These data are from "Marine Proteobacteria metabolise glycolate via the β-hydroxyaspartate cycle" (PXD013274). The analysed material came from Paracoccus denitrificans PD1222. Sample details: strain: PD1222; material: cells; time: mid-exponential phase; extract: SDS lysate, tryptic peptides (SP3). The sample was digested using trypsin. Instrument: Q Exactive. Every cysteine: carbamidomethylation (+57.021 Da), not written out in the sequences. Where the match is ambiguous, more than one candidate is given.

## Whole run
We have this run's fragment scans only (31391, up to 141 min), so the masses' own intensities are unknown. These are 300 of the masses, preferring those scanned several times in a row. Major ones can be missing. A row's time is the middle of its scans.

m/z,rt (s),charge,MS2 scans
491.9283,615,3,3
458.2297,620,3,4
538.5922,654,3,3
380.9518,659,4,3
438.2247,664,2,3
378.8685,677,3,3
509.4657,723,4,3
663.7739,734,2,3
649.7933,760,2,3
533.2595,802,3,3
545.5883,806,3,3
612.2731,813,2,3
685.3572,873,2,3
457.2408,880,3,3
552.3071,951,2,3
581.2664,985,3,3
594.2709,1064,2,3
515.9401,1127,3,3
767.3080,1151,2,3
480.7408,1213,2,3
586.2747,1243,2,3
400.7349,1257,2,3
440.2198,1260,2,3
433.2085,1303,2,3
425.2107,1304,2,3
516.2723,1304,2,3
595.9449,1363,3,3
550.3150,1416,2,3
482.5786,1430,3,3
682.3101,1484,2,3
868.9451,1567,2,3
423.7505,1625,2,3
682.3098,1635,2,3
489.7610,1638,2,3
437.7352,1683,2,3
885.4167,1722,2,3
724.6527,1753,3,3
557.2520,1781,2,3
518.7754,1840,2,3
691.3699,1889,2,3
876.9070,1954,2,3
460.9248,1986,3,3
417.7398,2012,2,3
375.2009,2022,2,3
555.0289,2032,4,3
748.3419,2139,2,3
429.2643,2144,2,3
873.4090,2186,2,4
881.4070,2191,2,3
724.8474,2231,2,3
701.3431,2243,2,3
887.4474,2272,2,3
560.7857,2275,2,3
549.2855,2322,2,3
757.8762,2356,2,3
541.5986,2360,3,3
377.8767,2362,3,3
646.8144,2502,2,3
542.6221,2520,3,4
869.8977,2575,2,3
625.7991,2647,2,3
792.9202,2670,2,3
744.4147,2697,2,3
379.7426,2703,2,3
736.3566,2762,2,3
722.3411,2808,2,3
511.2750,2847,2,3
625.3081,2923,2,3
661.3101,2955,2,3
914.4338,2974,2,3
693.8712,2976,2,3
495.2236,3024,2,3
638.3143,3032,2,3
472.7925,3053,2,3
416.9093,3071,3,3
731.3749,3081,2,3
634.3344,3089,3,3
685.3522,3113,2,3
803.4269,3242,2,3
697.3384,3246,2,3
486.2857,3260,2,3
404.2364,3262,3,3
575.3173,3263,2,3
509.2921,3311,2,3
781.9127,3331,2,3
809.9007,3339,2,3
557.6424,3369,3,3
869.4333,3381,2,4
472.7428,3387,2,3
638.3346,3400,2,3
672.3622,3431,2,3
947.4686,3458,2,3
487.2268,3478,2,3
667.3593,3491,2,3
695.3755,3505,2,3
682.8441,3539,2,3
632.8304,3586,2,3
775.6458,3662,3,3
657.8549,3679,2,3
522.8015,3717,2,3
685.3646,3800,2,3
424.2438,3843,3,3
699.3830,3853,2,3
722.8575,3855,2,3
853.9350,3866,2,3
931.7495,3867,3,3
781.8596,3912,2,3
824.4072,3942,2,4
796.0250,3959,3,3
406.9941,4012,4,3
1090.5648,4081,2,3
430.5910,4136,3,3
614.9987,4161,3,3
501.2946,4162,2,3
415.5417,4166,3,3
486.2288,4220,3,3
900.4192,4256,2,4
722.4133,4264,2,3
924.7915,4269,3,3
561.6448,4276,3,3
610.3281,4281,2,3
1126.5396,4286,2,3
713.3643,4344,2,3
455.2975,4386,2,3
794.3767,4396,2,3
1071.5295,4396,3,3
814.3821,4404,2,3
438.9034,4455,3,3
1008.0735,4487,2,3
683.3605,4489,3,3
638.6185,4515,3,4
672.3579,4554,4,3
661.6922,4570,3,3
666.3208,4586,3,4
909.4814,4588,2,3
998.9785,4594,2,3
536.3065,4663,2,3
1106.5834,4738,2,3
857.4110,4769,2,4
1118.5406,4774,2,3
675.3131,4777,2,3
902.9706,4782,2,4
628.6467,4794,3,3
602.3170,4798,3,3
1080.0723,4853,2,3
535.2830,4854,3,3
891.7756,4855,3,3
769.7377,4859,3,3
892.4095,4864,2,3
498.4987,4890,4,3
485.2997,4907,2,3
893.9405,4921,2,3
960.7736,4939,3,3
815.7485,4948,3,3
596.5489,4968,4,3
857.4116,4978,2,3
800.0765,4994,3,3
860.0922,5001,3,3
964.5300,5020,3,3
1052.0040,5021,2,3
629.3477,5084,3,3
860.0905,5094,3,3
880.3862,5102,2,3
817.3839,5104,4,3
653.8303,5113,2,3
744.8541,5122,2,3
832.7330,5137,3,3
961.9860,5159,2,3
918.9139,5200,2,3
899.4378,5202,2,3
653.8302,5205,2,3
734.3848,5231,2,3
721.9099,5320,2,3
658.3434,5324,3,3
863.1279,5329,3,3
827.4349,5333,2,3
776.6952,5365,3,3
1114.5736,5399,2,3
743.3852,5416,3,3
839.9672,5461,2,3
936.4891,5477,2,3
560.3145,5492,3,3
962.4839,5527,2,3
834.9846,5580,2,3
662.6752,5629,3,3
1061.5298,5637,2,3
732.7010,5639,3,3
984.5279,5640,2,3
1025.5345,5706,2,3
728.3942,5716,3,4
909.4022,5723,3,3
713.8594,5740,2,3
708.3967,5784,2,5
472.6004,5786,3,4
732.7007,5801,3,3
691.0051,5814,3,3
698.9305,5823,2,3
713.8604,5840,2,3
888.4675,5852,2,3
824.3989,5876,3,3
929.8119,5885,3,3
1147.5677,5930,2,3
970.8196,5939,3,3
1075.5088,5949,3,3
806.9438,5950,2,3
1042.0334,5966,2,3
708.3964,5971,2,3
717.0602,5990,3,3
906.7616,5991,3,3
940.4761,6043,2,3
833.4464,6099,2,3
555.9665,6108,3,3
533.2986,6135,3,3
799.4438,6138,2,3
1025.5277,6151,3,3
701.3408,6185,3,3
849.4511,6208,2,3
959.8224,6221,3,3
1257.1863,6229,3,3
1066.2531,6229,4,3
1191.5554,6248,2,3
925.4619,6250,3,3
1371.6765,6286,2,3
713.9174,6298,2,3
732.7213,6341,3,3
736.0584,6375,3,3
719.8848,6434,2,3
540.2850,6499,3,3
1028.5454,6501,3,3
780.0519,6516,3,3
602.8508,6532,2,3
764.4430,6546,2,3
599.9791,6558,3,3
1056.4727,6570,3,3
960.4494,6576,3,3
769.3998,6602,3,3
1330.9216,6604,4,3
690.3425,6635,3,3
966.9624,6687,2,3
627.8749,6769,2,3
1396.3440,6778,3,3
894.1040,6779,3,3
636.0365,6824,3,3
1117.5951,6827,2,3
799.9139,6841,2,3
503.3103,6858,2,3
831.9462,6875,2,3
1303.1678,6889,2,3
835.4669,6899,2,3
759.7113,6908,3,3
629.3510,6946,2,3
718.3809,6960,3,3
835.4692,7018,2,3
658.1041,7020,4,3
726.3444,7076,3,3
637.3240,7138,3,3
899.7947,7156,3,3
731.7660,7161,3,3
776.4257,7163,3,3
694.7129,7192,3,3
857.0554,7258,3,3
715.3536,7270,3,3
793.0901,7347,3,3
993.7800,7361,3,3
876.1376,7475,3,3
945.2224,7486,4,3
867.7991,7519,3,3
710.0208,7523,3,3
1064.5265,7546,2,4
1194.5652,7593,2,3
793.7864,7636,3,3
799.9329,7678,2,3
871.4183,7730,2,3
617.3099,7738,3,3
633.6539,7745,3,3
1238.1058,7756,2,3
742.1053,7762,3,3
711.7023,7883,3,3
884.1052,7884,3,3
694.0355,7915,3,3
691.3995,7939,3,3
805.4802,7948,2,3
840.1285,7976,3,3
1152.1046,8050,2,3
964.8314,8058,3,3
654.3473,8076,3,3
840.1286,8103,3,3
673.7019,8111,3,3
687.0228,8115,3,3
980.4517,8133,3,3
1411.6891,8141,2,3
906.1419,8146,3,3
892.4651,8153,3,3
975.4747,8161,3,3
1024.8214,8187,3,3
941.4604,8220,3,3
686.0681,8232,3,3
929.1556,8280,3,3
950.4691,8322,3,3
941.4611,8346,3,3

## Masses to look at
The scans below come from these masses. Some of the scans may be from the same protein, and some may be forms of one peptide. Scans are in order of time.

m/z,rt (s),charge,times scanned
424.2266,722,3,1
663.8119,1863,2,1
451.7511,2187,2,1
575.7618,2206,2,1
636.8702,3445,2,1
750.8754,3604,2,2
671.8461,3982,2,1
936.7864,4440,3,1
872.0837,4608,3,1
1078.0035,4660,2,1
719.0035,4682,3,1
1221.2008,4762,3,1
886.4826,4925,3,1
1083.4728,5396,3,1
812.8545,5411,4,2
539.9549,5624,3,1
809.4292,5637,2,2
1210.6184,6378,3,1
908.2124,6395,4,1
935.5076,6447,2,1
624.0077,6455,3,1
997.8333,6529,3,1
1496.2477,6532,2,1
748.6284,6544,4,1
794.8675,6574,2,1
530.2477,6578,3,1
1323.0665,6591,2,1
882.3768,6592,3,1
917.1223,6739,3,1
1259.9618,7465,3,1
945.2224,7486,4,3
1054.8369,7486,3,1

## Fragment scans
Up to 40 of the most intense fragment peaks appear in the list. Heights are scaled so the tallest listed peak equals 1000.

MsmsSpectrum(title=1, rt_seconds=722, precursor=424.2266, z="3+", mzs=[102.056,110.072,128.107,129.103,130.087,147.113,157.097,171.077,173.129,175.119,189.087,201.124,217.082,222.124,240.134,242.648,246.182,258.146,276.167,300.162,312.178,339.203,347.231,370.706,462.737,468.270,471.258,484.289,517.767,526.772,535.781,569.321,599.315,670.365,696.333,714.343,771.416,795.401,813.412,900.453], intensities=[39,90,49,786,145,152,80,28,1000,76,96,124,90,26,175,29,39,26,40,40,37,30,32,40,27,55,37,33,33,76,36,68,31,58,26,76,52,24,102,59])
Matched peaks: 173.129 a2, 129.103 y1-H2O, 240.134 internal EK-H2O, 147.113 y1, 130.087 y1-NH3, 201.124 b2, 813.412 y7, 110.072 imm H, 526.772 y9-H2O++, 714.343 y6, 300.162 y5++, 246.182 y2, 102.056 imm E, 471.258 y8++, 535.781 y9++, 484.289 y4, 347.231 y3, 599.315 y5, 242.648 y4++, 258.146 internal EK, 696.333 y6-H2O, 795.401 y7-H2O
Assignment: SIEKVDDHTVK
Reliability: high
Source protein: Extracellular solute-binding protein, family 5 (Pden_1671, A1B2M4)

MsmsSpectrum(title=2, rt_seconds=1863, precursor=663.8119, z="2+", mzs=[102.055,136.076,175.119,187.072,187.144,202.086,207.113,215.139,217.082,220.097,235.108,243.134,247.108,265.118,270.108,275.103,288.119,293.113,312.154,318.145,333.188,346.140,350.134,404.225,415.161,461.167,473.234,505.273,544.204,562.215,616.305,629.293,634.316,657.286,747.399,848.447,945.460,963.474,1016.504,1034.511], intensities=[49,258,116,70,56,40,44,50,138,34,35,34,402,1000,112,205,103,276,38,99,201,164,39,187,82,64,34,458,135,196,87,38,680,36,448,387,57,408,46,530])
Matched peaks: 265.118 a2, 634.316 y6, 1034.511 y10, 505.273 y5, 747.399 y7, 963.474 y9, 848.447 y8, 293.113 b2, 136.076 imm Y, 275.103 b2-H2O, 333.188 y3, 562.215 b5-H2O, 404.225 y4, 346.140 b3-H2O, 217.082 internal DT, 175.119 y1, 270.108 internal ADT-H2O, 288.119 internal ADT, 616.305 y6-H2O, 187.072 internal AD, 461.167 b4-H2O, 945.460 y9-H2O, 187.144 internal TL-CO, 215.139 internal TL, 102.055 a1, 1016.504 y10-H2O, 207.113 internal YA-CO, 350.134 internal YAD, 235.108 internal YA, 243.134 internal LE, 473.234 y9-H2O++
Assignment: EYADTLETAGTR
Reliability: high
Source protein: Extracellular solute-binding protein, family 5 (Pden_1671, A1B2M4)

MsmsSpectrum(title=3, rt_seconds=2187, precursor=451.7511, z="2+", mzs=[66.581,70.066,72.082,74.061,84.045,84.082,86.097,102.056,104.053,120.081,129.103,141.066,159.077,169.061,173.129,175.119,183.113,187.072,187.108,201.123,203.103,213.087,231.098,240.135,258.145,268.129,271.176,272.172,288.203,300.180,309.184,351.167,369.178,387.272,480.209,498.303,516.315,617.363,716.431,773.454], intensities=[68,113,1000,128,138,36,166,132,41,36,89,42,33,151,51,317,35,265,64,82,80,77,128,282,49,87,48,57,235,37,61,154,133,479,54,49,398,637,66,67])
Matched peaks: 72.082 imm V, 617.363 y5, 387.272 y3, 516.315 y4, 175.119 y1, 187.072 b2, 288.203 y2, 86.097 imm L/I, 169.061 b2-H2O, 84.045 imm E-H2O, 369.178 b4-H2O, 102.056 a1, 231.098 internal TE, 74.061 imm T, 268.129 b3-H2O, 201.123 internal VT, 203.103 internal TE-CO, 213.087 internal TE-H2O, 773.454 y7, 716.431 y6, 309.184 y5++, 173.129 internal VT-CO, 498.303 y4-H2O, 258.145 a3, 271.176 y2-NH3, 300.180 y5-H2O++, 183.113 internal VT-H2O, 159.077 a2
Assignment: EGVTEVLR
Reliability: high
Source protein: GTPase Obg (obg, A1B9C8)

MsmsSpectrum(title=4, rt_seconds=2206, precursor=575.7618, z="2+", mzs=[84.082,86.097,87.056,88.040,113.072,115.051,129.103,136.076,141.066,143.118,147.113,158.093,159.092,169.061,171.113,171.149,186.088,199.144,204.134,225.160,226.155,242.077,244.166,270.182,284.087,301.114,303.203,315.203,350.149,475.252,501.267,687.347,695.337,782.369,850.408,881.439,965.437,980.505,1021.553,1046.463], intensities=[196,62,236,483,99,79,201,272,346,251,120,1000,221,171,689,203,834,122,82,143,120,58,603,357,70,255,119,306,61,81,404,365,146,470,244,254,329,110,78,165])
Matched peaks: 158.093 a2, 186.088 b2, 244.166 y2, 88.040 imm D, 501.267 y5, 687.347 y6, 965.437 y8, 315.203 y3, 136.076 imm Y, 301.114 b3, 850.408 y7, 87.056 a1, 159.092 imm W, 129.103 y1-H2O, 84.082 imm K-NH3, 169.061 b2-NH3, 226.155 y2-H2O, 147.113 y1, 284.087 b3-NH3, 350.149 internal YW
Assignment: NADYWGEAPK
Reliability: high
Source protein: Extracellular solute-binding protein, family 5 (Pden_1671, A1B2M4)

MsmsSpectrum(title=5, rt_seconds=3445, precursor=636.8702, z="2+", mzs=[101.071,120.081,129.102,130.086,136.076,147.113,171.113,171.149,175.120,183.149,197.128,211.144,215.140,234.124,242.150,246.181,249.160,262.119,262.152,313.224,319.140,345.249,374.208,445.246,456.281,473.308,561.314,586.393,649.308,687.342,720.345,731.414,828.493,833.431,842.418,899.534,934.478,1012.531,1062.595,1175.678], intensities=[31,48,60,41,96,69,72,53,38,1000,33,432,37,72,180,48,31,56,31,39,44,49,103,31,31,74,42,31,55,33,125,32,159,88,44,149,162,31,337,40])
Matched peaks: 183.149 a2, 211.144 b2, 1062.595 y10, 828.493 y8, 899.534 y9, 374.208 b3, 136.076 imm Y, 473.308 y4, 147.113 y1, 129.102 y1-H2O, 345.249 y3, 246.181 y2, 130.086 y1-NH3, 1175.678 y11, 687.342 b7, 445.246 b4, 586.393 y5, 456.281 y4-NH3, 101.071 imm Q
Assignment: PIYAGNAIQVVK
Reliability: fairly high
Looks chimeric with: LGAVTIATNMAGR (2+), giving 171.113 b2, 175.120 y1, 242.150 b3, 649.308 y6, 720.345 y7, 833.431 y8, 934.478 y9

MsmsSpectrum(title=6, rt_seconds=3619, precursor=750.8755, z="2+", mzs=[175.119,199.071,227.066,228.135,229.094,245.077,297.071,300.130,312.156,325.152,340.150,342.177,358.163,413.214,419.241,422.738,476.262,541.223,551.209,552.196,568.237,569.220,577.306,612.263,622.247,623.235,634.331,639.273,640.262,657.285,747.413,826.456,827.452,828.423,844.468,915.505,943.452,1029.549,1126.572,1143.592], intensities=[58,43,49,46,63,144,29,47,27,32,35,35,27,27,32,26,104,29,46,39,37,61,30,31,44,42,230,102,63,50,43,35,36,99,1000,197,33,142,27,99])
Matched peaks: 844.468 y8, 634.331 y6, 915.505 y9, 245.077 b2, 1029.549 y10, 476.262 y4, 639.273 b6-H2O, 1143.592 y11, 640.262 b6-NH3, 229.094 internal NN, 569.220 b5-NH3, 175.119 y1, 657.285 b6, 227.066 b2-H2O, 300.130 internal NNA, 228.135 internal LN, 747.413 y7, 568.237 b5-H2O, 827.452 y8-H2O M+1, 826.456 y8-H2O, 342.177 internal LNN, 340.150 b3-H2O, 419.241 y3, 577.306 y5, 413.214 internal LNNA, 358.163 b3, 1126.572 y11-NH3, 422.738 y8++
Assignment: EDLNNAPIGTGPFR
Reliability: high
Source protein: Extracellular solute-binding protein, family 5 (Pden_1671, A1B2M4)

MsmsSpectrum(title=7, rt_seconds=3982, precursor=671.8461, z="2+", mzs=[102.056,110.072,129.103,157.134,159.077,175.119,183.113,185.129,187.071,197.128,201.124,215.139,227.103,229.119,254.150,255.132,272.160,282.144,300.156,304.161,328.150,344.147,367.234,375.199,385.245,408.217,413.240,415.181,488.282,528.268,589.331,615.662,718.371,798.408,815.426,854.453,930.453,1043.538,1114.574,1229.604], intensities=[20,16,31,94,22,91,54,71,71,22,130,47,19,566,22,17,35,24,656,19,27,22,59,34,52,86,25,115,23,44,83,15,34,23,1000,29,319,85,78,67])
Matched peaks: 815.426 y7, 300.156 b3, 229.119 b2, 930.453 y8, 201.124 a2, 415.181 internal DALD, 157.134 internal AL-CO, 175.119 y1, 408.217 y7++, 1043.538 y9, 589.331 y5, 1114.574 y10, 187.071 internal DA, 185.129 internal AL, 1229.604 y11, 385.245 a4, 215.139 internal TL, 528.268 b5, 272.160 a3, 375.199 y3, 718.371 y6, 328.150 internal PET, 413.240 b4, 282.144 b3-H2O, 488.282 y4, 197.128 internal TL-H2O, 159.077 internal DA-CO, 102.056 imm E, 304.161 y2, 227.103 internal PE
Assignment: IDALDPETLAER
Reliability: high
Source protein: GTPase Obg (obg, A1B9C8)

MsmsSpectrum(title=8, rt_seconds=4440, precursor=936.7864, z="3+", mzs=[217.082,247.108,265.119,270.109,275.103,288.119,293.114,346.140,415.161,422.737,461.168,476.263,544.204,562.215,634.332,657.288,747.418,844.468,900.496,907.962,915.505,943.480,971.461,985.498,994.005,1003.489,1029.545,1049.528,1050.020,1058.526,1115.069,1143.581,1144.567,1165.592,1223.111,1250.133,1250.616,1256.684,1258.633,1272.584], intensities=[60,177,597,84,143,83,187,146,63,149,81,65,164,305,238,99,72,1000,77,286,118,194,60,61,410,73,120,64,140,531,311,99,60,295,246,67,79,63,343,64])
Compared with scan 6, this peptide measures about 1307.60 Da heavier. Recurring here: scan 6's y4, y6, y7, y8, y8++, y9 and y10.
Matched peaks: 844.468 y8, 265.119 a2, 1058.526 y20++, 994.005 y19++, 1258.633 y24++, 1115.069 y21++, 562.215 b5-H2O, 1165.592 y22++, 907.962 y17++, 1223.111 y23++, 634.332 y6, 943.480 y18++, 293.114 b2, 422.737 y8++, 346.140 b3-H2O, 275.103 b2-H2O, 1050.020 y20-NH3++, 1029.545 y10, 915.505 y9, 270.109 internal ADT-H2O, 288.119 internal ADT, 461.168 b4-H2O, 747.418 y7, 476.263 y4, 1049.528 y20-H2O++, 1256.684 y12, 985.498 y19-NH3++, 217.082 internal DT
Assignment: EYADTLETAGTREDLNNAPIGTGPFR
Reliability: high
Source protein: Extracellular solute-binding protein, family 5 (Pden_1671, A1B2M4)

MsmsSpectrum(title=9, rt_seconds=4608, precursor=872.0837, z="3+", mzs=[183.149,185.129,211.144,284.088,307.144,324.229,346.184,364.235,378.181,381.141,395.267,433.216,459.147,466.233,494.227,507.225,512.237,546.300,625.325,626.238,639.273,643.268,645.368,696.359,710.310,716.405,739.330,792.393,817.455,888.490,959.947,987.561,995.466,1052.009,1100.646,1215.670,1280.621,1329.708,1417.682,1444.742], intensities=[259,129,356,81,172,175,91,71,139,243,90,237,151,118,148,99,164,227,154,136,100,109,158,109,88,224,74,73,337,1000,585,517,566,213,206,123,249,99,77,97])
Matched peaks: 959.947 y17++, 995.466 y18++, 1280.621 y11, 381.141 b4-H2O, 1052.009 y19++, 324.229 internal PLI, 307.144 y2, 512.237 b5, 625.325 b6, 494.227 b5-H2O, 378.181 y3, 696.359 b7, 639.273 internal PSTTDH, 507.225 y4, 395.267 internal PLIA, 284.088 b3-H2O, 1417.682 y12, 792.393 y7
Assignment: EGDPLIAPSTTDHPLYDSVVEACK
Reliability: fairly high
Source protein: MIP18 family-like domain-containing protein (Pden_1749, A1B2V2)
Looks chimeric with: AINDNDLVATAVLSGNR (2+), giving 185.129 b2, 346.184 y3, 433.216 y4, 546.300 y5, 643.268 b6, 645.368 y6, 716.405 y7, 817.455 y8, 888.490 y9, 987.561 y10, 1100.646 y11, 1215.670 y12, 1329.708 y13, 1444.742 y14

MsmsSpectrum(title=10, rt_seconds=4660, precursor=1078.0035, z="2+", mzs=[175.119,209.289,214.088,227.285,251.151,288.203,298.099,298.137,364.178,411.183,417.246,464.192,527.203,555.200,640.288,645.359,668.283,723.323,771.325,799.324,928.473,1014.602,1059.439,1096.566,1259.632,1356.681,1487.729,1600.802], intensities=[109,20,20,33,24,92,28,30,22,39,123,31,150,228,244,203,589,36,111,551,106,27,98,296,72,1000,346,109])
Matched peaks: 1356.681 y12, 668.283 b6, 799.324 b7, 1487.729 y13, 1096.566 y10, 640.288 a6, 555.200 b5, 645.359 y5, 527.203 a5, 417.246 y3, 771.325 a7, 1600.802 y14, 175.119 y1, 928.473 y8, 1059.439 b9, 288.203 y2, 1259.632 y11, 411.183 internal CHL, 298.099 internal CH, 251.151 internal HL
Assignment: AGECHLMPYPAPADLDEIR
Reliability: high
Source protein: Extracellular solute-binding protein, family 5 (Pden_1671, A1B2M4)

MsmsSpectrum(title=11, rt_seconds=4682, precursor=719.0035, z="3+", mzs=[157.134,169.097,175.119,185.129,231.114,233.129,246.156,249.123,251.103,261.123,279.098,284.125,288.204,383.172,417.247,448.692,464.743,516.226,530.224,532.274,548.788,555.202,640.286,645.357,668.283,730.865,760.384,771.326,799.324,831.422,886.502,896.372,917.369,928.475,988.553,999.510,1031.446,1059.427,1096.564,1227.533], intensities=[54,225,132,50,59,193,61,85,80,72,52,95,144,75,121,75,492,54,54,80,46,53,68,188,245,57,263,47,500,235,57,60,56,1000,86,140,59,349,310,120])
The same neutral mass as scan 10, in a different charge state and at about the same time. The peaks in common include scan 10's b6, b7, y1, y2, y3, y5, y8 and y10.
Matched peaks: 928.475 y8, 799.324 b7, 464.743 y8++, 1096.564 y10, 760.384 y6, 668.283 b6, 831.422 y7, 169.097 internal PA, 233.129 internal PY-CO, 645.357 y5, 288.204 y2, 999.510 y9, 175.119 y1, 417.247 y3, 1227.533 b11, 284.125 internal PAD, 532.274 y4, 448.692 b8++, 261.123 internal PY, 640.286 a6, 896.372 b8, 530.224 b9++, 555.202 b5, 771.326 a7, 548.788 y10++
Assignment: AGECHLMPYPAPADLDEIR
Reliability: high
Source protein: Extracellular solute-binding protein, family 5 (Pden_1671, A1B2M4)

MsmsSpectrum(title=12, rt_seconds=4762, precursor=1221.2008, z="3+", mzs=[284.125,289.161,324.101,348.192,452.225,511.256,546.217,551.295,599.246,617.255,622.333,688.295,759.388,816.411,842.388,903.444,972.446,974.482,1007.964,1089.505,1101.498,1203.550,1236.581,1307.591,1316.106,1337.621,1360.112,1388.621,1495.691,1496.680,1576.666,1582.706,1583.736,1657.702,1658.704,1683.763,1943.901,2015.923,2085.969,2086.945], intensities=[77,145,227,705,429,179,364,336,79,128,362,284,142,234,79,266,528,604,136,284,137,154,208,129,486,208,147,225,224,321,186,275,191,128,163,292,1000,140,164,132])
Matched peaks: 1943.901 y18, 348.192 b3, 974.482 y9, 972.446 y18++, 452.225 y3, 546.217 internal PEGFD, 622.333 y5, 551.295 y4, 1683.763 y16, 1089.505 y10, 903.444 y8, 816.411 y7, 324.101 internal YC, 1495.691 y14, 1337.621 y12, 1236.581 y11, 511.256 b4, 2085.969 y20, 289.161 y2, 759.388 y6, 1007.964 y19++, 1307.591 y25-NH3++, 617.255 internal PEGFDA, 1657.702 y31++, 842.388 y16++, 284.125 internal PEG
Assignment: TFVYCSEGSPEGFDAAPYTSGTTFDASGHAVYNR
Reliability: high
Source protein: Extracellular solute-binding protein, family 5 (Pden_1671, A1B2M4)

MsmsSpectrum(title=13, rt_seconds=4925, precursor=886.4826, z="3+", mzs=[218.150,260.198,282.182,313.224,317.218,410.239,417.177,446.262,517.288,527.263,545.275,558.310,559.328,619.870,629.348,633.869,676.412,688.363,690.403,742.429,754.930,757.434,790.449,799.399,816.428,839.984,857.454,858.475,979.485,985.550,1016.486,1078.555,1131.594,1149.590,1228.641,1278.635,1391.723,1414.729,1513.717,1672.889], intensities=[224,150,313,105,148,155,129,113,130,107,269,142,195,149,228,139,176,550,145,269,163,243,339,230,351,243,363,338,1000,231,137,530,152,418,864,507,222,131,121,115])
Matched peaks: 979.485 y9, 688.363 y7, 1078.555 y10, 1278.635 y12, 1149.590 y11, 857.454 b8, 816.428 y8, 790.449 b15++, 282.182 internal PAL, 742.429 b7, 839.984 b16++, 985.550 b9, 799.399 y8-NH3, 629.348 b6, 218.150 y2, 1391.723 y13, 754.930 b14++, 410.239 b4-NH3, 317.218 y3, 690.403 b13++, 558.310 b5, 633.869 b12++, 1672.889 y16, 446.262 y4, 313.224 b3
Assignment: KALNMALDKPALIEAVYQGNAEVAK
Reliability: high
Source protein: Extracellular solute-binding protein, family 5 (Pden_1671, A1B2M4)
Looks chimeric with: KTEWPSWTPTPAMIK (2+), giving 260.198 y2, 545.275 b4, 559.328 y5, 757.434 y7, 858.475 y8, 1016.486 b8, 1131.594 y10, 1228.641 y11, 1414.729 y12, 1513.717 b13

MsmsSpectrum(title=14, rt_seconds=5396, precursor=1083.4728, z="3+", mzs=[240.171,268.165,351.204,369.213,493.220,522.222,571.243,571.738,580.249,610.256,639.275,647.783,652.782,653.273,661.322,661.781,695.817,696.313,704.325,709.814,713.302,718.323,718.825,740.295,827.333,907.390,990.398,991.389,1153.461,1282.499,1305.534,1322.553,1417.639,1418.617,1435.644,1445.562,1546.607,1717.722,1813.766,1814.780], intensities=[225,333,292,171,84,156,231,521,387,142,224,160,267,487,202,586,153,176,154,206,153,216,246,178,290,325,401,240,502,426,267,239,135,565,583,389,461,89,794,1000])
Matched peaks: 1814.780 y15 M+1, 1813.766 y15, 661.781 b11++, 1435.644 b12, 1418.617 b12-NH3, 571.738 b10-NH3++, 1153.461 y9, 1546.607 y12, 1282.499 y10, 990.398 y8, 1445.562 y11, 580.249 b10++, 268.165 internal IPG, 907.390 y15++, 827.333 y7, 652.782 b11-H2O++, 1305.534 b11-NH3, 718.825 b12++ M+1, 1322.553 b11, 571.243 b10-H2O++, 718.323 b12++, 709.814 b12-NH3++, 661.322 internal PGITYE, 740.295 y6, 369.213 internal PGIT, 522.222 y4, 713.302 internal PWHEY, 610.256 b6, 1417.639 b12-H2O
Assignment: QASADHPWHEYIPGITYEYYSSMEMDK
Reliability: high
Source protein: Extracellular solute-binding protein, family 5 (Pden_1671, A1B2M4)

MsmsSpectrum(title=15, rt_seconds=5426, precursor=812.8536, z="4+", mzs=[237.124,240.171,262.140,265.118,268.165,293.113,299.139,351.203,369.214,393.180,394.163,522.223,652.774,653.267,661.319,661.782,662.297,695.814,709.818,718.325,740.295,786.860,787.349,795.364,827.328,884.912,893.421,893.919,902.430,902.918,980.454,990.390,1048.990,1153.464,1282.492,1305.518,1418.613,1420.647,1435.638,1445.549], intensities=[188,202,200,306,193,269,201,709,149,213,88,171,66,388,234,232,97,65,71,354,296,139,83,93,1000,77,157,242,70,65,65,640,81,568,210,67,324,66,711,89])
The same neutral mass as scan 14, in a different charge state. Shared peaks include that scan's b12++, y4, y6, y7, y8, y9, y10 and y11.
Matched peaks: 827.328 y7, 1435.638 b12, 990.390 y8, 1153.464 y9, 653.267 y5, 718.325 b12++, 1418.613 b12-NH3, 265.118 internal TY, 740.295 y6, 293.113 internal EY, 893.919 b16-NH3++, 661.319 internal PGITYE, 661.782 b11++, 393.180 y3, 1282.492 y10, 262.140 y2, 268.165 internal IPG, 237.124 internal TY-CO, 522.223 y4, 893.421 b16-H2O++, 369.214 internal PGIT, 795.364 b14++, 1445.549 y11, 394.163 internal TYE, 902.430 b16++, 1305.518 b11-NH3, 652.774 b11-H2O++
Assignment: QASADHPWHEYIPGITYEYYSSMEMDK
Reliability: high
Source protein: Extracellular solute-binding protein, family 5 (Pden_1671, A1B2M4)

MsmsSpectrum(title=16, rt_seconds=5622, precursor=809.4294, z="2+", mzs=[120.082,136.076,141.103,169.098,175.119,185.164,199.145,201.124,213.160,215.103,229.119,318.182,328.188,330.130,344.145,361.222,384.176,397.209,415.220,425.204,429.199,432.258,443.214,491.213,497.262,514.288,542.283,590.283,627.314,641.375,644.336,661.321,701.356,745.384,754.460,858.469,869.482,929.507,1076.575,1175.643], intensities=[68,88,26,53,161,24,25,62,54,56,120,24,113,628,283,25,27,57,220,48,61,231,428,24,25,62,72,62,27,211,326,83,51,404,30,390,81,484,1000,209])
Matched peaks: 1076.575 y10, 330.130 b3, 929.507 y9, 443.214 b4, 745.384 y7, 858.469 y8, 644.336 y6, 344.145 internal DDL, 432.258 y4, 415.220 a4, 1175.643 y11, 175.119 y1, 229.119 internal DL, 328.188 internal DLV, 542.283 b5, 120.082 imm F, 201.124 internal DL-CO, 514.288 a5, 215.103 b2, 213.160 internal LV, 425.204 b4-H2O, 627.314 y6-NH3, 361.222 y3, 185.164 internal LV-CO, 318.182 internal VFA
Assignment: VDDLVFAITPDASVR
Reliability: high
Source protein: Extracellular solute-binding protein, family 5 (Pden_1671, A1B2M4)

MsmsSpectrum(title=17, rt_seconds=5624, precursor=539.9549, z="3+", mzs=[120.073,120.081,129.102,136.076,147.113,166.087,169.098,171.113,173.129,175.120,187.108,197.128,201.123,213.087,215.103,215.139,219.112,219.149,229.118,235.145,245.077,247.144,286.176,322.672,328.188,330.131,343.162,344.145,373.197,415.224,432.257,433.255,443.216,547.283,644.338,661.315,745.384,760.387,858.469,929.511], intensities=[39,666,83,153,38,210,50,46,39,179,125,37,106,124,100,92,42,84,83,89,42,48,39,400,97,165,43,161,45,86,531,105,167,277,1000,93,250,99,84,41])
The same neutral mass as scan 16, in a different charge state and at about the same time. Shared peaks include that scan's b3, b4, y1, y4, y6, y7, y8 and y9.
Matched peaks: 644.338 y6, 120.081 imm F, 432.257 y4, 322.672 y6++, 547.283 y5, 745.384 y7, 175.120 y1, 443.216 b4, 330.131 b3, 344.145 internal DDL, 187.108 a2, 213.087 internal PD, 201.123 internal DL-CO, 215.103 b2, 760.387 b7, 328.188 internal DLV, 215.139 internal IT, 858.469 y8, 219.149 internal VF-CO, 229.118 internal DL, 247.144 internal VF, 373.197 y7++, 219.112 internal FA, 929.511 y9, 286.176 internal AIT, 197.128 internal IT-H2O
Assignment: VDDLVFAITPDASVR
Reliability: high
Source protein: Extracellular solute-binding protein, family 5 (Pden_1671, A1B2M4)

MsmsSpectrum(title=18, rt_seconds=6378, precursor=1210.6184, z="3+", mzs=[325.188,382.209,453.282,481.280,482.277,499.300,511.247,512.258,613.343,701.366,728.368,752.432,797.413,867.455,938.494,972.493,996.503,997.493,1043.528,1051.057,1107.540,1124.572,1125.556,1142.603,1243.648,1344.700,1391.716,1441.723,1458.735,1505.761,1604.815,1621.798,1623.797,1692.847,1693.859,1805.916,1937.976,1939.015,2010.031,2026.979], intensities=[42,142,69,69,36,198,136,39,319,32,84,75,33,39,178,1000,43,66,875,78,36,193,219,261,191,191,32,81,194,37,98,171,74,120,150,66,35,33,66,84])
Matched peaks: 972.493 y8, 1043.528 y9, 613.343 y5, 1142.603 y10, 1125.556 y10-NH3, 499.300 y4, 1458.735 y13, 1124.572 b10, 1344.700 y12, 1243.648 y11, 1621.798 y14, 1693.859 y15 M+1, 382.209 internal PGLN, 511.247 b5, 1692.847 y15, 1604.815 b15, 728.368 y6, 1441.723 y13-NH3, 752.432 b7, 453.282 internal PNLK, 481.280 internal PGLNV, 1805.916 y16, 996.503 b9, 325.188 internal PNL, 867.455 b8, 1505.761 b14, 1107.540 b10-NH3, 482.277 y4-NH3, 1937.976 b18, 1391.716 b13
Assignment: ADPNLKLDEQPGLNVGYLAYNTTVAPFDNPQVR
Reliability: high
Source protein: Extracellular solute-binding protein, family 5 (Pden_1671, A1B2M4)

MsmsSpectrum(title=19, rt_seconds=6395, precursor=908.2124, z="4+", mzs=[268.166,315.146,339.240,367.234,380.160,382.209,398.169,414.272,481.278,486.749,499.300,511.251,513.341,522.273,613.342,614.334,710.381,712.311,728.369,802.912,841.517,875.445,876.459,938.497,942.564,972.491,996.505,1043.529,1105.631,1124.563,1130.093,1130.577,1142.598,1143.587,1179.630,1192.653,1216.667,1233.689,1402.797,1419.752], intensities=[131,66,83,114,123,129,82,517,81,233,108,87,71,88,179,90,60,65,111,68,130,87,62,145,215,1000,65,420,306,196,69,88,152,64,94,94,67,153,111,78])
Same neutral mass as scan 18, at another charge and at about the same time. The peaks in common include scan 18's b9, b10, y4, y5, y6, y8, y9 and y10.
Matched peaks: 972.491 y8, 1043.529 y9, 486.749 y8++, 1124.563 b10, 613.342 y5, 1142.598 y10, 268.166 internal PGL, 382.209 internal PGLN, 380.160 b4-H2O, 728.369 y6, 499.300 y4, 522.273 y9++, 511.251 b5, 875.445 y7, 398.169 b4, 481.278 internal PGLNV, 802.912 b15++, 996.505 b9, 1143.587 b21++
Assignment: ADPNLKLDEQPGLNVGYLAYNTTVAPFDNPQVR
Reliability: fairly high
Source protein: Extracellular solute-binding protein, family 5 (Pden_1671, A1B2M4)
Looks chimeric with: YSFWQYTGTGIVPGIK (2+), giving 414.272 y4, 513.341 y5, 712.311 b5, 841.517 y9, 942.564 y10, 1105.631 y11, 1233.689 y12

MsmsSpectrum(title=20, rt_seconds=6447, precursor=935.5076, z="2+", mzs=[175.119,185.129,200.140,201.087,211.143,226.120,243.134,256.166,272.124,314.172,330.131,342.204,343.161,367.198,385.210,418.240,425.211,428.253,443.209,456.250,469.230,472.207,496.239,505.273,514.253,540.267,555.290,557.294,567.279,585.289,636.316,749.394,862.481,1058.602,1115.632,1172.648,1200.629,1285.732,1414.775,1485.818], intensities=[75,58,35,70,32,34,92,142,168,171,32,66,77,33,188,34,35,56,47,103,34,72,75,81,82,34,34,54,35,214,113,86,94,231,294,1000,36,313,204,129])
Matched peaks: 1172.648 y12, 1285.732 y13, 1115.632 y11, 1058.602 y10, 585.289 b6, 1414.775 y14, 385.210 b4, 314.172 internal ALE, 256.166 b3, 1485.818 y15, 636.316 y6, 456.250 b5, 862.481 y8, 243.134 internal LE, 749.394 y7, 505.273 y5, 175.119 y1, 201.087 internal EA, 185.129 internal AL, 428.253 a5, 557.294 a6, 567.279 b6-H2O, 418.240 y4, 367.198 b4-H2O, 330.131 internal EAE
Assignment: AALEAEIGGPVLLMSGVSR
Reliability: high
Source protein: GTPase Obg (obg, A1B9C8)

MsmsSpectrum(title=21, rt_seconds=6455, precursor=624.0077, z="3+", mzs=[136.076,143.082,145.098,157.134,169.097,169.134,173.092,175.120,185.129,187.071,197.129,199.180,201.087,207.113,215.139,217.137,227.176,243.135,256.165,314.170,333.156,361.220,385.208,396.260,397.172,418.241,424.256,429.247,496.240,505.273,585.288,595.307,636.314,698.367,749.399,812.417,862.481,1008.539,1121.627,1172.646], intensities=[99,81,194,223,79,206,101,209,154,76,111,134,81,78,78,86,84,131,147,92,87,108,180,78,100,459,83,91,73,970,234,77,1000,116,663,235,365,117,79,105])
Same neutral mass as scan 20, in a different charge state and at about the same time. The peaks in common include scan 20's b6, y1, y4, y5, y6, y7, y8 and y12.
Matched peaks: 636.314 y6, 505.273 y5, 749.399 y7, 418.241 y4, 862.481 y8, 812.417 b9, 585.288 b6, 157.134 internal AL-CO, 175.120 y1, 169.134 internal PV-CO, 385.208 b4, 185.129 internal AL, 256.165 b3, 199.180 internal LL-CO, 243.135 internal LE, 1008.539 b11, 698.367 b7, 197.129 internal PV, 361.220 y3, 1172.646 y12, 173.092 internal EA-CO, 314.170 internal ALE, 227.176 internal LL, 143.082 b2, 201.087 internal EA, 1121.627 b12, 215.139 internal LE-CO
Assignment: AALEAEIGGPVLLMSGVSR
Reliability: high
Source protein: GTPase Obg (obg, A1B9C8)

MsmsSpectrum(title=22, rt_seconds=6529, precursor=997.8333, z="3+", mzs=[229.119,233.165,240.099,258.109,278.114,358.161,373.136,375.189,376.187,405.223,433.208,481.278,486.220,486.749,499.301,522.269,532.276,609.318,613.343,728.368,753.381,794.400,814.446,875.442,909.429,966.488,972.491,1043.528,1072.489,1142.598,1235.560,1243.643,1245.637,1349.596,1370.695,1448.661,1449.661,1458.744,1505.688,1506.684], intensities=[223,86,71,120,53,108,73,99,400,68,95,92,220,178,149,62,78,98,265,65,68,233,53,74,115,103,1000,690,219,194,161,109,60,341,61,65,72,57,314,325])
Relative to scan 19, this peptide measures about 638.34 Da lighter. Recurring here: that scan's y5, y6, y7, y8, y8++, y9, y9++ and y10. Shifted by that mass: scan 19's b9 to 358.161 (b3 here), b10 to 486.220 (b4 here).
Matched peaks: 972.491 y8, 1043.528 y9, 613.343 y5, 229.119 b2, 486.220 b4, 1142.598 y10, 486.749 y8++, 499.301 y4, 258.109 internal EQ, 1243.643 y11, 358.161 b3, 966.488 b9, 481.278 internal PGLNV, 875.442 y7, 373.136 internal DEQ, 240.099 internal EQ-H2O, 753.381 b7, 728.368 y6, 522.269 y9++, 1370.695 b13, 1458.744 y13, 278.114 internal YN
Assignment: LDEQPGLNVGYLAYNTTVAPFDNPQVR
Reliability: high
Source protein: Extracellular solute-binding protein, family 5 (Pden_1671, A1B2M4)

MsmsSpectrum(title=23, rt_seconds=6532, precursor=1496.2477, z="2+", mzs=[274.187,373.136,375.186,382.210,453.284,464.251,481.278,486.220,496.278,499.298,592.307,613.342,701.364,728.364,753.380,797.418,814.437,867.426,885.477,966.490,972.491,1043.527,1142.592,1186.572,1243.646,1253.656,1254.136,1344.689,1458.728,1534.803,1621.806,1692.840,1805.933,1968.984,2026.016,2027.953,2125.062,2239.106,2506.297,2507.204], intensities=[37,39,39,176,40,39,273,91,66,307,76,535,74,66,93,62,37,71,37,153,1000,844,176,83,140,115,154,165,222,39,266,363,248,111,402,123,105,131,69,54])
Same neutral mass as scan 22, at another charge and at about the same time. The peaks in common include scan 22's y4, y5, y6, y8, y9, y10, y11 and y13.
Matched peaks: 972.491 y8, 1043.527 y9, 613.342 y5, 2026.016 y18, 1692.840 y15, 499.298 y4, 481.278 internal PGLNV, 1621.806 y14, 1805.933 y16, 1458.728 y13, 382.210 internal PGLN, 1142.592 y10, 1344.689 y12, 966.490 b9, 1243.646 y11, 2239.106 y20, 1253.656 y23++, 1968.984 y17, 2125.062 y19, 753.380 b7, 486.220 b4, 1186.572 b11, 867.426 b8, 2506.297 y23, 728.364 y6, 373.136 internal DEQ, 274.187 y2
Assignment: LDEQPGLNVGYLAYNTTVAPFDNPQVR
Reliability: high
Source protein: Extracellular solute-binding protein, family 5 (Pden_1671, A1B2M4)

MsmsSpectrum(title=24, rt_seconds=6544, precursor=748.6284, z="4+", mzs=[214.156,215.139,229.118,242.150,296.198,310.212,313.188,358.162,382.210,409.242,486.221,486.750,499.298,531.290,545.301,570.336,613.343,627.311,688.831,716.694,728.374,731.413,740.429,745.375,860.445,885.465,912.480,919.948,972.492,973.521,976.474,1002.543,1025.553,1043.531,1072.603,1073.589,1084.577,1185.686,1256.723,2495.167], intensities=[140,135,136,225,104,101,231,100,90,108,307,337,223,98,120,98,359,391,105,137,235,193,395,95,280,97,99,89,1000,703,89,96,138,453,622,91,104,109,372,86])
The same neutral mass as scan 23, at another charge and at about the same time. Shared peaks include scan 23's b4, y4, y5, y6, y8 and y9.
Matched peaks: 972.492 y8, 1043.531 y9, 613.343 y5, 486.750 y8++, 486.221 b4, 728.374 y6, 499.298 y4, 229.118 b2, 358.162 b3, 382.210 internal PGLN
Assignment: LDEQPGLNVGYLAYNTTVAPFDNPQVR
Reliability: fairly high
Source protein: Extracellular solute-binding protein, family 5 (Pden_1671, A1B2M4)
Looks chimeric with: QLAIVLESVGLAER (2+), giving 242.150 b2, 313.188 b3, 545.301 y5, 860.445 y8, 1072.603 y10, 1185.686 y11, 1256.723 y12

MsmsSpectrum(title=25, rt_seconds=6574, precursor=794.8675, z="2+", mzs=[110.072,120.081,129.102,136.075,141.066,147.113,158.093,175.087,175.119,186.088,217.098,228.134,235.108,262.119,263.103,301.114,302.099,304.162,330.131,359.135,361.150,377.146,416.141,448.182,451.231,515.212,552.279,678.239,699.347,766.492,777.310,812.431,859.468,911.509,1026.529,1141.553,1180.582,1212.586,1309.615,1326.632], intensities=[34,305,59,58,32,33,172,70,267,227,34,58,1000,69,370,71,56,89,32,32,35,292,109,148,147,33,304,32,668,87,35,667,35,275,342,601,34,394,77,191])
Matched peaks: 235.108 a2, 699.347 y5, 812.431 y6, 1141.553 y9, 1212.586 y10, 263.103 b2, 1026.529 y8, 120.081 imm F, 552.279 y4, 377.146 b3, 175.119 y1, 186.088 internal NA, 1326.632 y11, 158.093 y1-NH3, 448.182 b4, 451.231 y3, 416.141 internal NADD, 304.162 y2, 1309.615 y11-NH3, 301.114 internal NAD, 262.119 internal FN, 302.099 internal ADD, 777.310 b7, 678.239 b6, 330.131 internal DDV, 359.135 b3-H2O
Assignment: DFNADDVIFTFER
Reliability: high
Source protein: Extracellular solute-binding protein, family 5 (Pden_1671, A1B2M4)

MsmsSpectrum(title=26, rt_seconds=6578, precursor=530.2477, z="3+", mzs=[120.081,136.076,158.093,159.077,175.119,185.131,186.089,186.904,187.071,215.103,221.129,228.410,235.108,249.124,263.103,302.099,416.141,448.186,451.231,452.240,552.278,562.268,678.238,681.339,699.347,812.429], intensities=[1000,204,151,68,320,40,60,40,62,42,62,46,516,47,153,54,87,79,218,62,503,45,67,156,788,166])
Same neutral mass as scan 25, at another charge and at about the same time. Shared peaks include scan 25's b2, b4, b6, y1, y3, y4, y5 and y6.
Matched peaks: 120.081 imm F, 699.347 y5, 235.108 a2, 552.278 y4, 175.119 y1, 451.231 y3, 812.429 y6, 681.339 y5-H2O, 263.103 b2, 158.093 y1-NH3, 416.141 internal NADD, 448.186 b4, 159.077 internal AD-CO, 678.238 b6, 221.129 internal FT-CO, 187.071 internal AD, 186.089 internal NA, 302.099 internal ADD, 249.124 internal FT, 215.103 internal DV
Assignment: DFNADDVIFTFER
Reliability: high
Source protein: Extracellular solute-binding protein, family 5 (Pden_1671, A1B2M4)

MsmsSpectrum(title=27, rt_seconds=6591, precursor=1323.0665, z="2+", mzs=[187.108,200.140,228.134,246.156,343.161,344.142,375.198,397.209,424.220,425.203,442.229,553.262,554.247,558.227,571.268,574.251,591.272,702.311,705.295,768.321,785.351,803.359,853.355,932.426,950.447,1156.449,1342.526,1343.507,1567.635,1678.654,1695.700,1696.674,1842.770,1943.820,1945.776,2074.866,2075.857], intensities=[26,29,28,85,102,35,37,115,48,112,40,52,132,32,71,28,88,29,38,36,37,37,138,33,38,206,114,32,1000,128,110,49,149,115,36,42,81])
Matched peaks: 1567.635 y13, 1156.449 y10, 1842.770 y15, 853.355 y7, 554.247 b5-NH3, 1678.654 y14-NH3, 1943.820 y16, 1342.526 y11, 425.203 b4-NH3, 1695.700 y14, 343.161 b3, 591.272 y5, 246.156 y2, 2075.857 y17 M+1, 571.268 b5, 553.262 b5-H2O, 424.220 b4-H2O, 2074.866 y17, 442.229 b4, 705.295 y6-NH3, 803.359 b7, 375.198 y3, 785.351 b7-H2O, 932.426 b8-H2O, 702.311 b6, 200.140 a2, 228.134 b2, 574.251 y5-NH3
Assignment: QVDVEMTFQPQWGMDMMSEEAR
Reliability: high
Source protein: MIP18 family-like domain-containing protein (Pden_1749, A1B2V2)

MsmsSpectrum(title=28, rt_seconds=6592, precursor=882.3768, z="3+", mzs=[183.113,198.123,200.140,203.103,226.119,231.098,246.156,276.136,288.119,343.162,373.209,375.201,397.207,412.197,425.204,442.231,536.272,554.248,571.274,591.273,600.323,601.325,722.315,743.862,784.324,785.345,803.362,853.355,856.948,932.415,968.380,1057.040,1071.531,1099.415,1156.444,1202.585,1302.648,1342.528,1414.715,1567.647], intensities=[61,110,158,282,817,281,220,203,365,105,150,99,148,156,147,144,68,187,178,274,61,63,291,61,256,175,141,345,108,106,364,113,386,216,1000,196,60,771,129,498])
Same neutral mass as scan 27, at another charge and at about the same time. Recurring here: that scan's b7, y2, y3, y5, y7, y10, y11 and y13.
Matched peaks: 1156.444 y10, 226.119 internal QP, 1342.528 y11, 1567.647 y13, 968.380 y8, 853.355 y7, 722.315 y6, 591.273 y5, 784.324 y13++, 246.156 y2, 1099.415 y9, 276.136 internal FQ, 554.248 b5-NH3, 571.274 b5, 785.345 b7-H2O, 200.140 a2, 412.197 internal PQW, 425.204 b4-NH3, 442.231 b4, 803.362 b7, 198.123 internal QP-CO, 932.415 b8-H2O, 343.162 b3, 375.201 y3
Assignment: QVDVEMTFQPQWGMDMMSEEAR
Reliability: high
Source protein: MIP18 family-like domain-containing protein (Pden_1749, A1B2V2)

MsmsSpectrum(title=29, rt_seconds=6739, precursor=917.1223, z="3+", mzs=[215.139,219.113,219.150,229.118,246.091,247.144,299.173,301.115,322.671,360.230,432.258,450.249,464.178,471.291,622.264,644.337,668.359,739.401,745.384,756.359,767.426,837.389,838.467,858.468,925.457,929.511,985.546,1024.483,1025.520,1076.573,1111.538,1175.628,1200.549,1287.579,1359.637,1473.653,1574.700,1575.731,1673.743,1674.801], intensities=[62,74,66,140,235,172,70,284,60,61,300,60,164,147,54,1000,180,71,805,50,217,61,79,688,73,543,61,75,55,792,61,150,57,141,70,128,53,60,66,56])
Compared with scan 16, the neutral mass is about 1131.50 Da heavier. The peaks in common include that scan's y4, y6, y7, y8, y9 and y10. Shifted by that mass: scan 16's b4 to 1574.700 (b14 here).
Matched peaks: 644.337 y6, 745.384 y7, 1076.573 y10, 858.468 y8, 929.511 y9, 432.258 y4, 301.115 b3, 668.359 internal PKVDDL, 247.144 internal VF, 464.178 b4, 229.118 internal DL, 219.113 internal FA, 219.150 internal VF-CO, 215.139 internal IT, 360.230 internal LVF, 837.389 b15++, 322.671 y6++, 1574.700 b14
Assignment: NADYWGEAPKVDDLVFAITPDASVR
Reliability: fairly high
Source protein: Extracellular solute-binding protein, family 5 (Pden_1671, A1B2M4)

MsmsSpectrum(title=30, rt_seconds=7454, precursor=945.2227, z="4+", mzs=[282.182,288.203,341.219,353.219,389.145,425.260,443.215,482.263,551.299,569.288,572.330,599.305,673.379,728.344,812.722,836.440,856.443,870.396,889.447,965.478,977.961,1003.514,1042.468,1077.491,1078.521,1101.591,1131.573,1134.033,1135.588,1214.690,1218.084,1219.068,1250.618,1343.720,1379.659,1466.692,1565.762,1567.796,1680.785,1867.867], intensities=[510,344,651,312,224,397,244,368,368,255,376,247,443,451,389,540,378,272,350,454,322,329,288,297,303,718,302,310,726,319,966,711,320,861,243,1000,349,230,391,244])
Matched peaks: 1466.692 y12, 1218.084 y21++, 1343.720 b12, 1135.588 y9, 1101.591 b10, 341.219 b3, 836.440 y6, 282.182 internal PAL, 965.478 y7, 673.379 y5, 425.260 y3, 1680.785 y14, 572.330 y4, 482.263 internal PALAE, 551.299 b10++, 1565.762 y13, 288.203 y2, 1250.618 y10, 353.219 internal PALA, 1134.033 y19++, 1077.491 y18++, 599.305 internal PGTTEI, 1379.659 y11, 389.145 internal SWD
Assignment: LVQFKPGTTEIEPALAESWDVSEDGLEYTFHLR
Reliability: high
Source protein: Extracellular solute-binding protein, family 5 (Pden_1671, A1B2M4)

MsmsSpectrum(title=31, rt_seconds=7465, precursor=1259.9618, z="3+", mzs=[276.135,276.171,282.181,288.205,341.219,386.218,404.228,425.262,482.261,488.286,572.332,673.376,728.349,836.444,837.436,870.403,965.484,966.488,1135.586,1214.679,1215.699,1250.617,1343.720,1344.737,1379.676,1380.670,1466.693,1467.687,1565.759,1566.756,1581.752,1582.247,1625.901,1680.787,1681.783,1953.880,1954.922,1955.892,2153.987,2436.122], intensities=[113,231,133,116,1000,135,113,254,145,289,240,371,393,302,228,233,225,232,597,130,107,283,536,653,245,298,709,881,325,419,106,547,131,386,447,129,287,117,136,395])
The same neutral mass as scan 30, in a different charge state and at about the same time. The peaks in common include scan 30's y5, y6, y7, y9, y10, y12, y13 and y14.
Matched peaks: 341.219 b3, 1467.687 y12 M+1, 1466.693 y12, 1135.586 y9, 1343.720 b12, 1681.783 y14 M+1, 1566.756 y13 M+1, 1680.787 y14, 673.376 y5, 1565.759 y13, 836.444 y6, 488.286 b4, 1250.617 y10, 425.262 y3, 572.332 y4, 966.488 y7 M+1, 276.171 internal FK, 965.484 y7, 482.261 internal PALAE, 2153.987 y18, 282.181 internal PAL, 1214.679 b11, 288.205 y2, 276.135 internal QF, 404.228 internal QFK, 1581.752 y28++
Assignment: LVQFKPGTTEIEPALAESWDVSEDGLEYTFHLR
Reliability: high
Source protein: Extracellular solute-binding protein, family 5 (Pden_1671, A1B2M4)

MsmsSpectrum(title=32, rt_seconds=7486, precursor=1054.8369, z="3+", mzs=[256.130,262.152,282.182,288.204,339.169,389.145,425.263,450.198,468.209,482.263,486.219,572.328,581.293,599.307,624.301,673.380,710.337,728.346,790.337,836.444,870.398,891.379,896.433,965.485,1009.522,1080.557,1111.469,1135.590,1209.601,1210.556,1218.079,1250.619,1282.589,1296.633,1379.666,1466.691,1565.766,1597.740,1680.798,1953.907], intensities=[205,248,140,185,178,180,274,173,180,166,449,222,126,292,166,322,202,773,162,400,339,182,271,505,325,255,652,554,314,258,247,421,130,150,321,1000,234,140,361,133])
Against scan 30, the neutral mass is about 615.37 Da lighter. Shared peaks include that scan's y7, y9, y10, y11, y12, y13, y14 and y21++. Shifted by that mass: scan 30's b10 to 486.219 (b5 here), b12 to 728.346 (b7 here).
Matched peaks: 1466.691 y12, 728.346 b7, 1135.590 y9, 965.485 y7, 486.219 b5, 1250.619 y10, 836.444 y6, 1680.798 y14, 1009.522 b10, 673.380 y5, 1379.666 y11, 1209.601 b12, 599.307 b6, 425.263 y3, 896.433 b9, 1080.557 b11, 1218.079 y21++, 1565.766 y13, 572.328 y4, 256.130 b3, 710.337 b7-H2O, 288.204 y2, 389.145 internal SWD, 468.209 b5-H2O, 339.169 b4-H2O, 482.263 internal PALAE, 1296.633 b13, 282.182 internal PAL, 1597.740 b15, 1953.907 y16, 581.293 b6-H2O
Assignment: PGTTEIEPALAESWDVSEDGLEYTFHLR
Reliability: high
Source protein: Extracellular solute-binding protein, family 5 (Pden_1671, A1B2M4)

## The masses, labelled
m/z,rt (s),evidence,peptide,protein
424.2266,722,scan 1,SIEKVDDHTVK,"Extracellular solute-binding protein, family 5 (A1B2M4)"
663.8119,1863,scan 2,EYADTLETAGTR,"Extracellular solute-binding protein, family 5 (A1B2M4)"
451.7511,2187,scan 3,EGVTEVLR,obg
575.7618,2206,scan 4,NADYWGEAPK,"Extracellular solute-binding protein, family 5 (A1B2M4)"
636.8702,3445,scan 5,PIYAGNAIQVVK,-
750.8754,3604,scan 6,EDLNNAPIGTGPFR,"Extracellular solute-binding protein, family 5 (A1B2M4)"
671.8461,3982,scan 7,IDALDPETLAER,obg
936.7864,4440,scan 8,EYADTLETAGTREDLNNAPIGTGPFR,"Extracellular solute-binding protein, family 5 (A1B2M4)"
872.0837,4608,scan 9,EGDPLIAPSTTDHPLYDSVVEACK,MIP18 family-like domain-containing protein (A1B2V2)
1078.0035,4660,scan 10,AGECHLMPYPAPADLDEIR,"Extracellular solute-binding protein, family 5 (A1B2M4)"
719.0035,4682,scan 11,AGECHLMPYPAPADLDEIR,"Extracellular solute-binding protein, family 5 (A1B2M4)"
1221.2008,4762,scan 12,TFVYCSEGSPEGFDAAPYTSGTTFDASGHAVYNR,"Extracellular solute-binding protein, family 5 (A1B2M4)"
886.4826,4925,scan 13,KALNMALDKPALIEAVYQGNAEVAK,"Extracellular solute-binding protein, family 5 (A1B2M4)"
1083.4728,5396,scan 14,QASADHPWHEYIPGITYEYYSSMEMDK,"Extracellular solute-binding protein, family 5 (A1B2M4)"
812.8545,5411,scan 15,QASADHPWHEYIPGITYEYYSSMEMDK,"Extracellular solute-binding protein, family 5 (A1B2M4)"
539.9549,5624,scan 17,VDDLVFAITPDASVR,"Extracellular solute-binding protein, family 5 (A1B2M4)"
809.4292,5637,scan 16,VDDLVFAITPDASVR,"Extracellular solute-binding protein, family 5 (A1B2M4)"
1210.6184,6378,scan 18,ADPNLKLDEQPGLNVGYLAYNTTVAPFDNPQVR,"Extracellular solute-binding protein, family 5 (A1B2M4)"
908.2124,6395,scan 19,ADPNLKLDEQPGLNVGYLAYNTTVAPFDNPQVR,"Extracellular solute-binding protein, family 5 (A1B2M4)"
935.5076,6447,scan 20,AALEAEIGGPVLLMSGVSR,obg
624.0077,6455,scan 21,AALEAEIGGPVLLMSGVSR,obg
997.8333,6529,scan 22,LDEQPGLNVGYLAYNTTVAPFDNPQVR,"Extracellular solute-binding protein, family 5 (A1B2M4)"
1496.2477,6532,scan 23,LDEQPGLNVGYLAYNTTVAPFDNPQVR,"Extracellular solute-binding protein, family 5 (A1B2M4)"
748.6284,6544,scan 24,LDEQPGLNVGYLAYNTTVAPFDNPQVR,"Extracellular solute-binding protein, family 5 (A1B2M4)"
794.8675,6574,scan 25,DFNADDVIFTFER,"Extracellular solute-binding protein, family 5 (A1B2M4)"
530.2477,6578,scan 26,DFNADDVIFTFER,"Extracellular solute-binding protein, family 5 (A1B2M4)"
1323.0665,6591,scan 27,QVDVEMTFQPQWGMDMMSEEAR,MIP18 family-like domain-containing protein (A1B2V2)
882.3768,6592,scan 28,QVDVEMTFQPQWGMDMMSEEAR,MIP18 family-like domain-containing protein (A1B2V2)
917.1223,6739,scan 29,NADYWGEAPKVDDLVFAITPDASVR,"Extracellular solute-binding protein, family 5 (A1B2M4)"
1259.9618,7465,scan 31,LVQFKPGTTEIEPALAESWDVSEDGLEYTFHLR,"Extracellular solute-binding protein, family 5 (A1B2M4)"
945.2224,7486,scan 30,LVQFKPGTTEIEPALAESWDVSEDGLEYTFHLR,"Extracellular solute-binding protein, family 5 (A1B2M4)"
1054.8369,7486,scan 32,PGTTEIEPALAESWDVSEDGLEYTFHLR,"Extracellular solute-binding protein, family 5 (A1B2M4)"

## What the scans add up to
- Scans 1, 2, 4, 6, 8, 10, 11, 12, 13, 14, 15, 16, 17, 18, 19, 22, 23, 24, 25, 26, 29, 30, 31 and 32: 16 peptides of Extracellular solute-binding protein, family 5 (Pden_1671, A1B2M4). These scans cover residues 30-96, 112-151, 155-165, 190-215, 230-254 and 260-336 of its 538 residues.
- Scans 3, 7, 20 and 21: 3 peptides of GTPase Obg (obg, A1B9C8). These scans cover residues 281-292 and 294-320 of its 343 residues.
- Scans 9, 27 and 28: 2 peptides of MIP18 family-like domain-containing protein (Pden_1749, A1B2V2). These scans cover residues 8-31 and 92-113 of its 119 residues.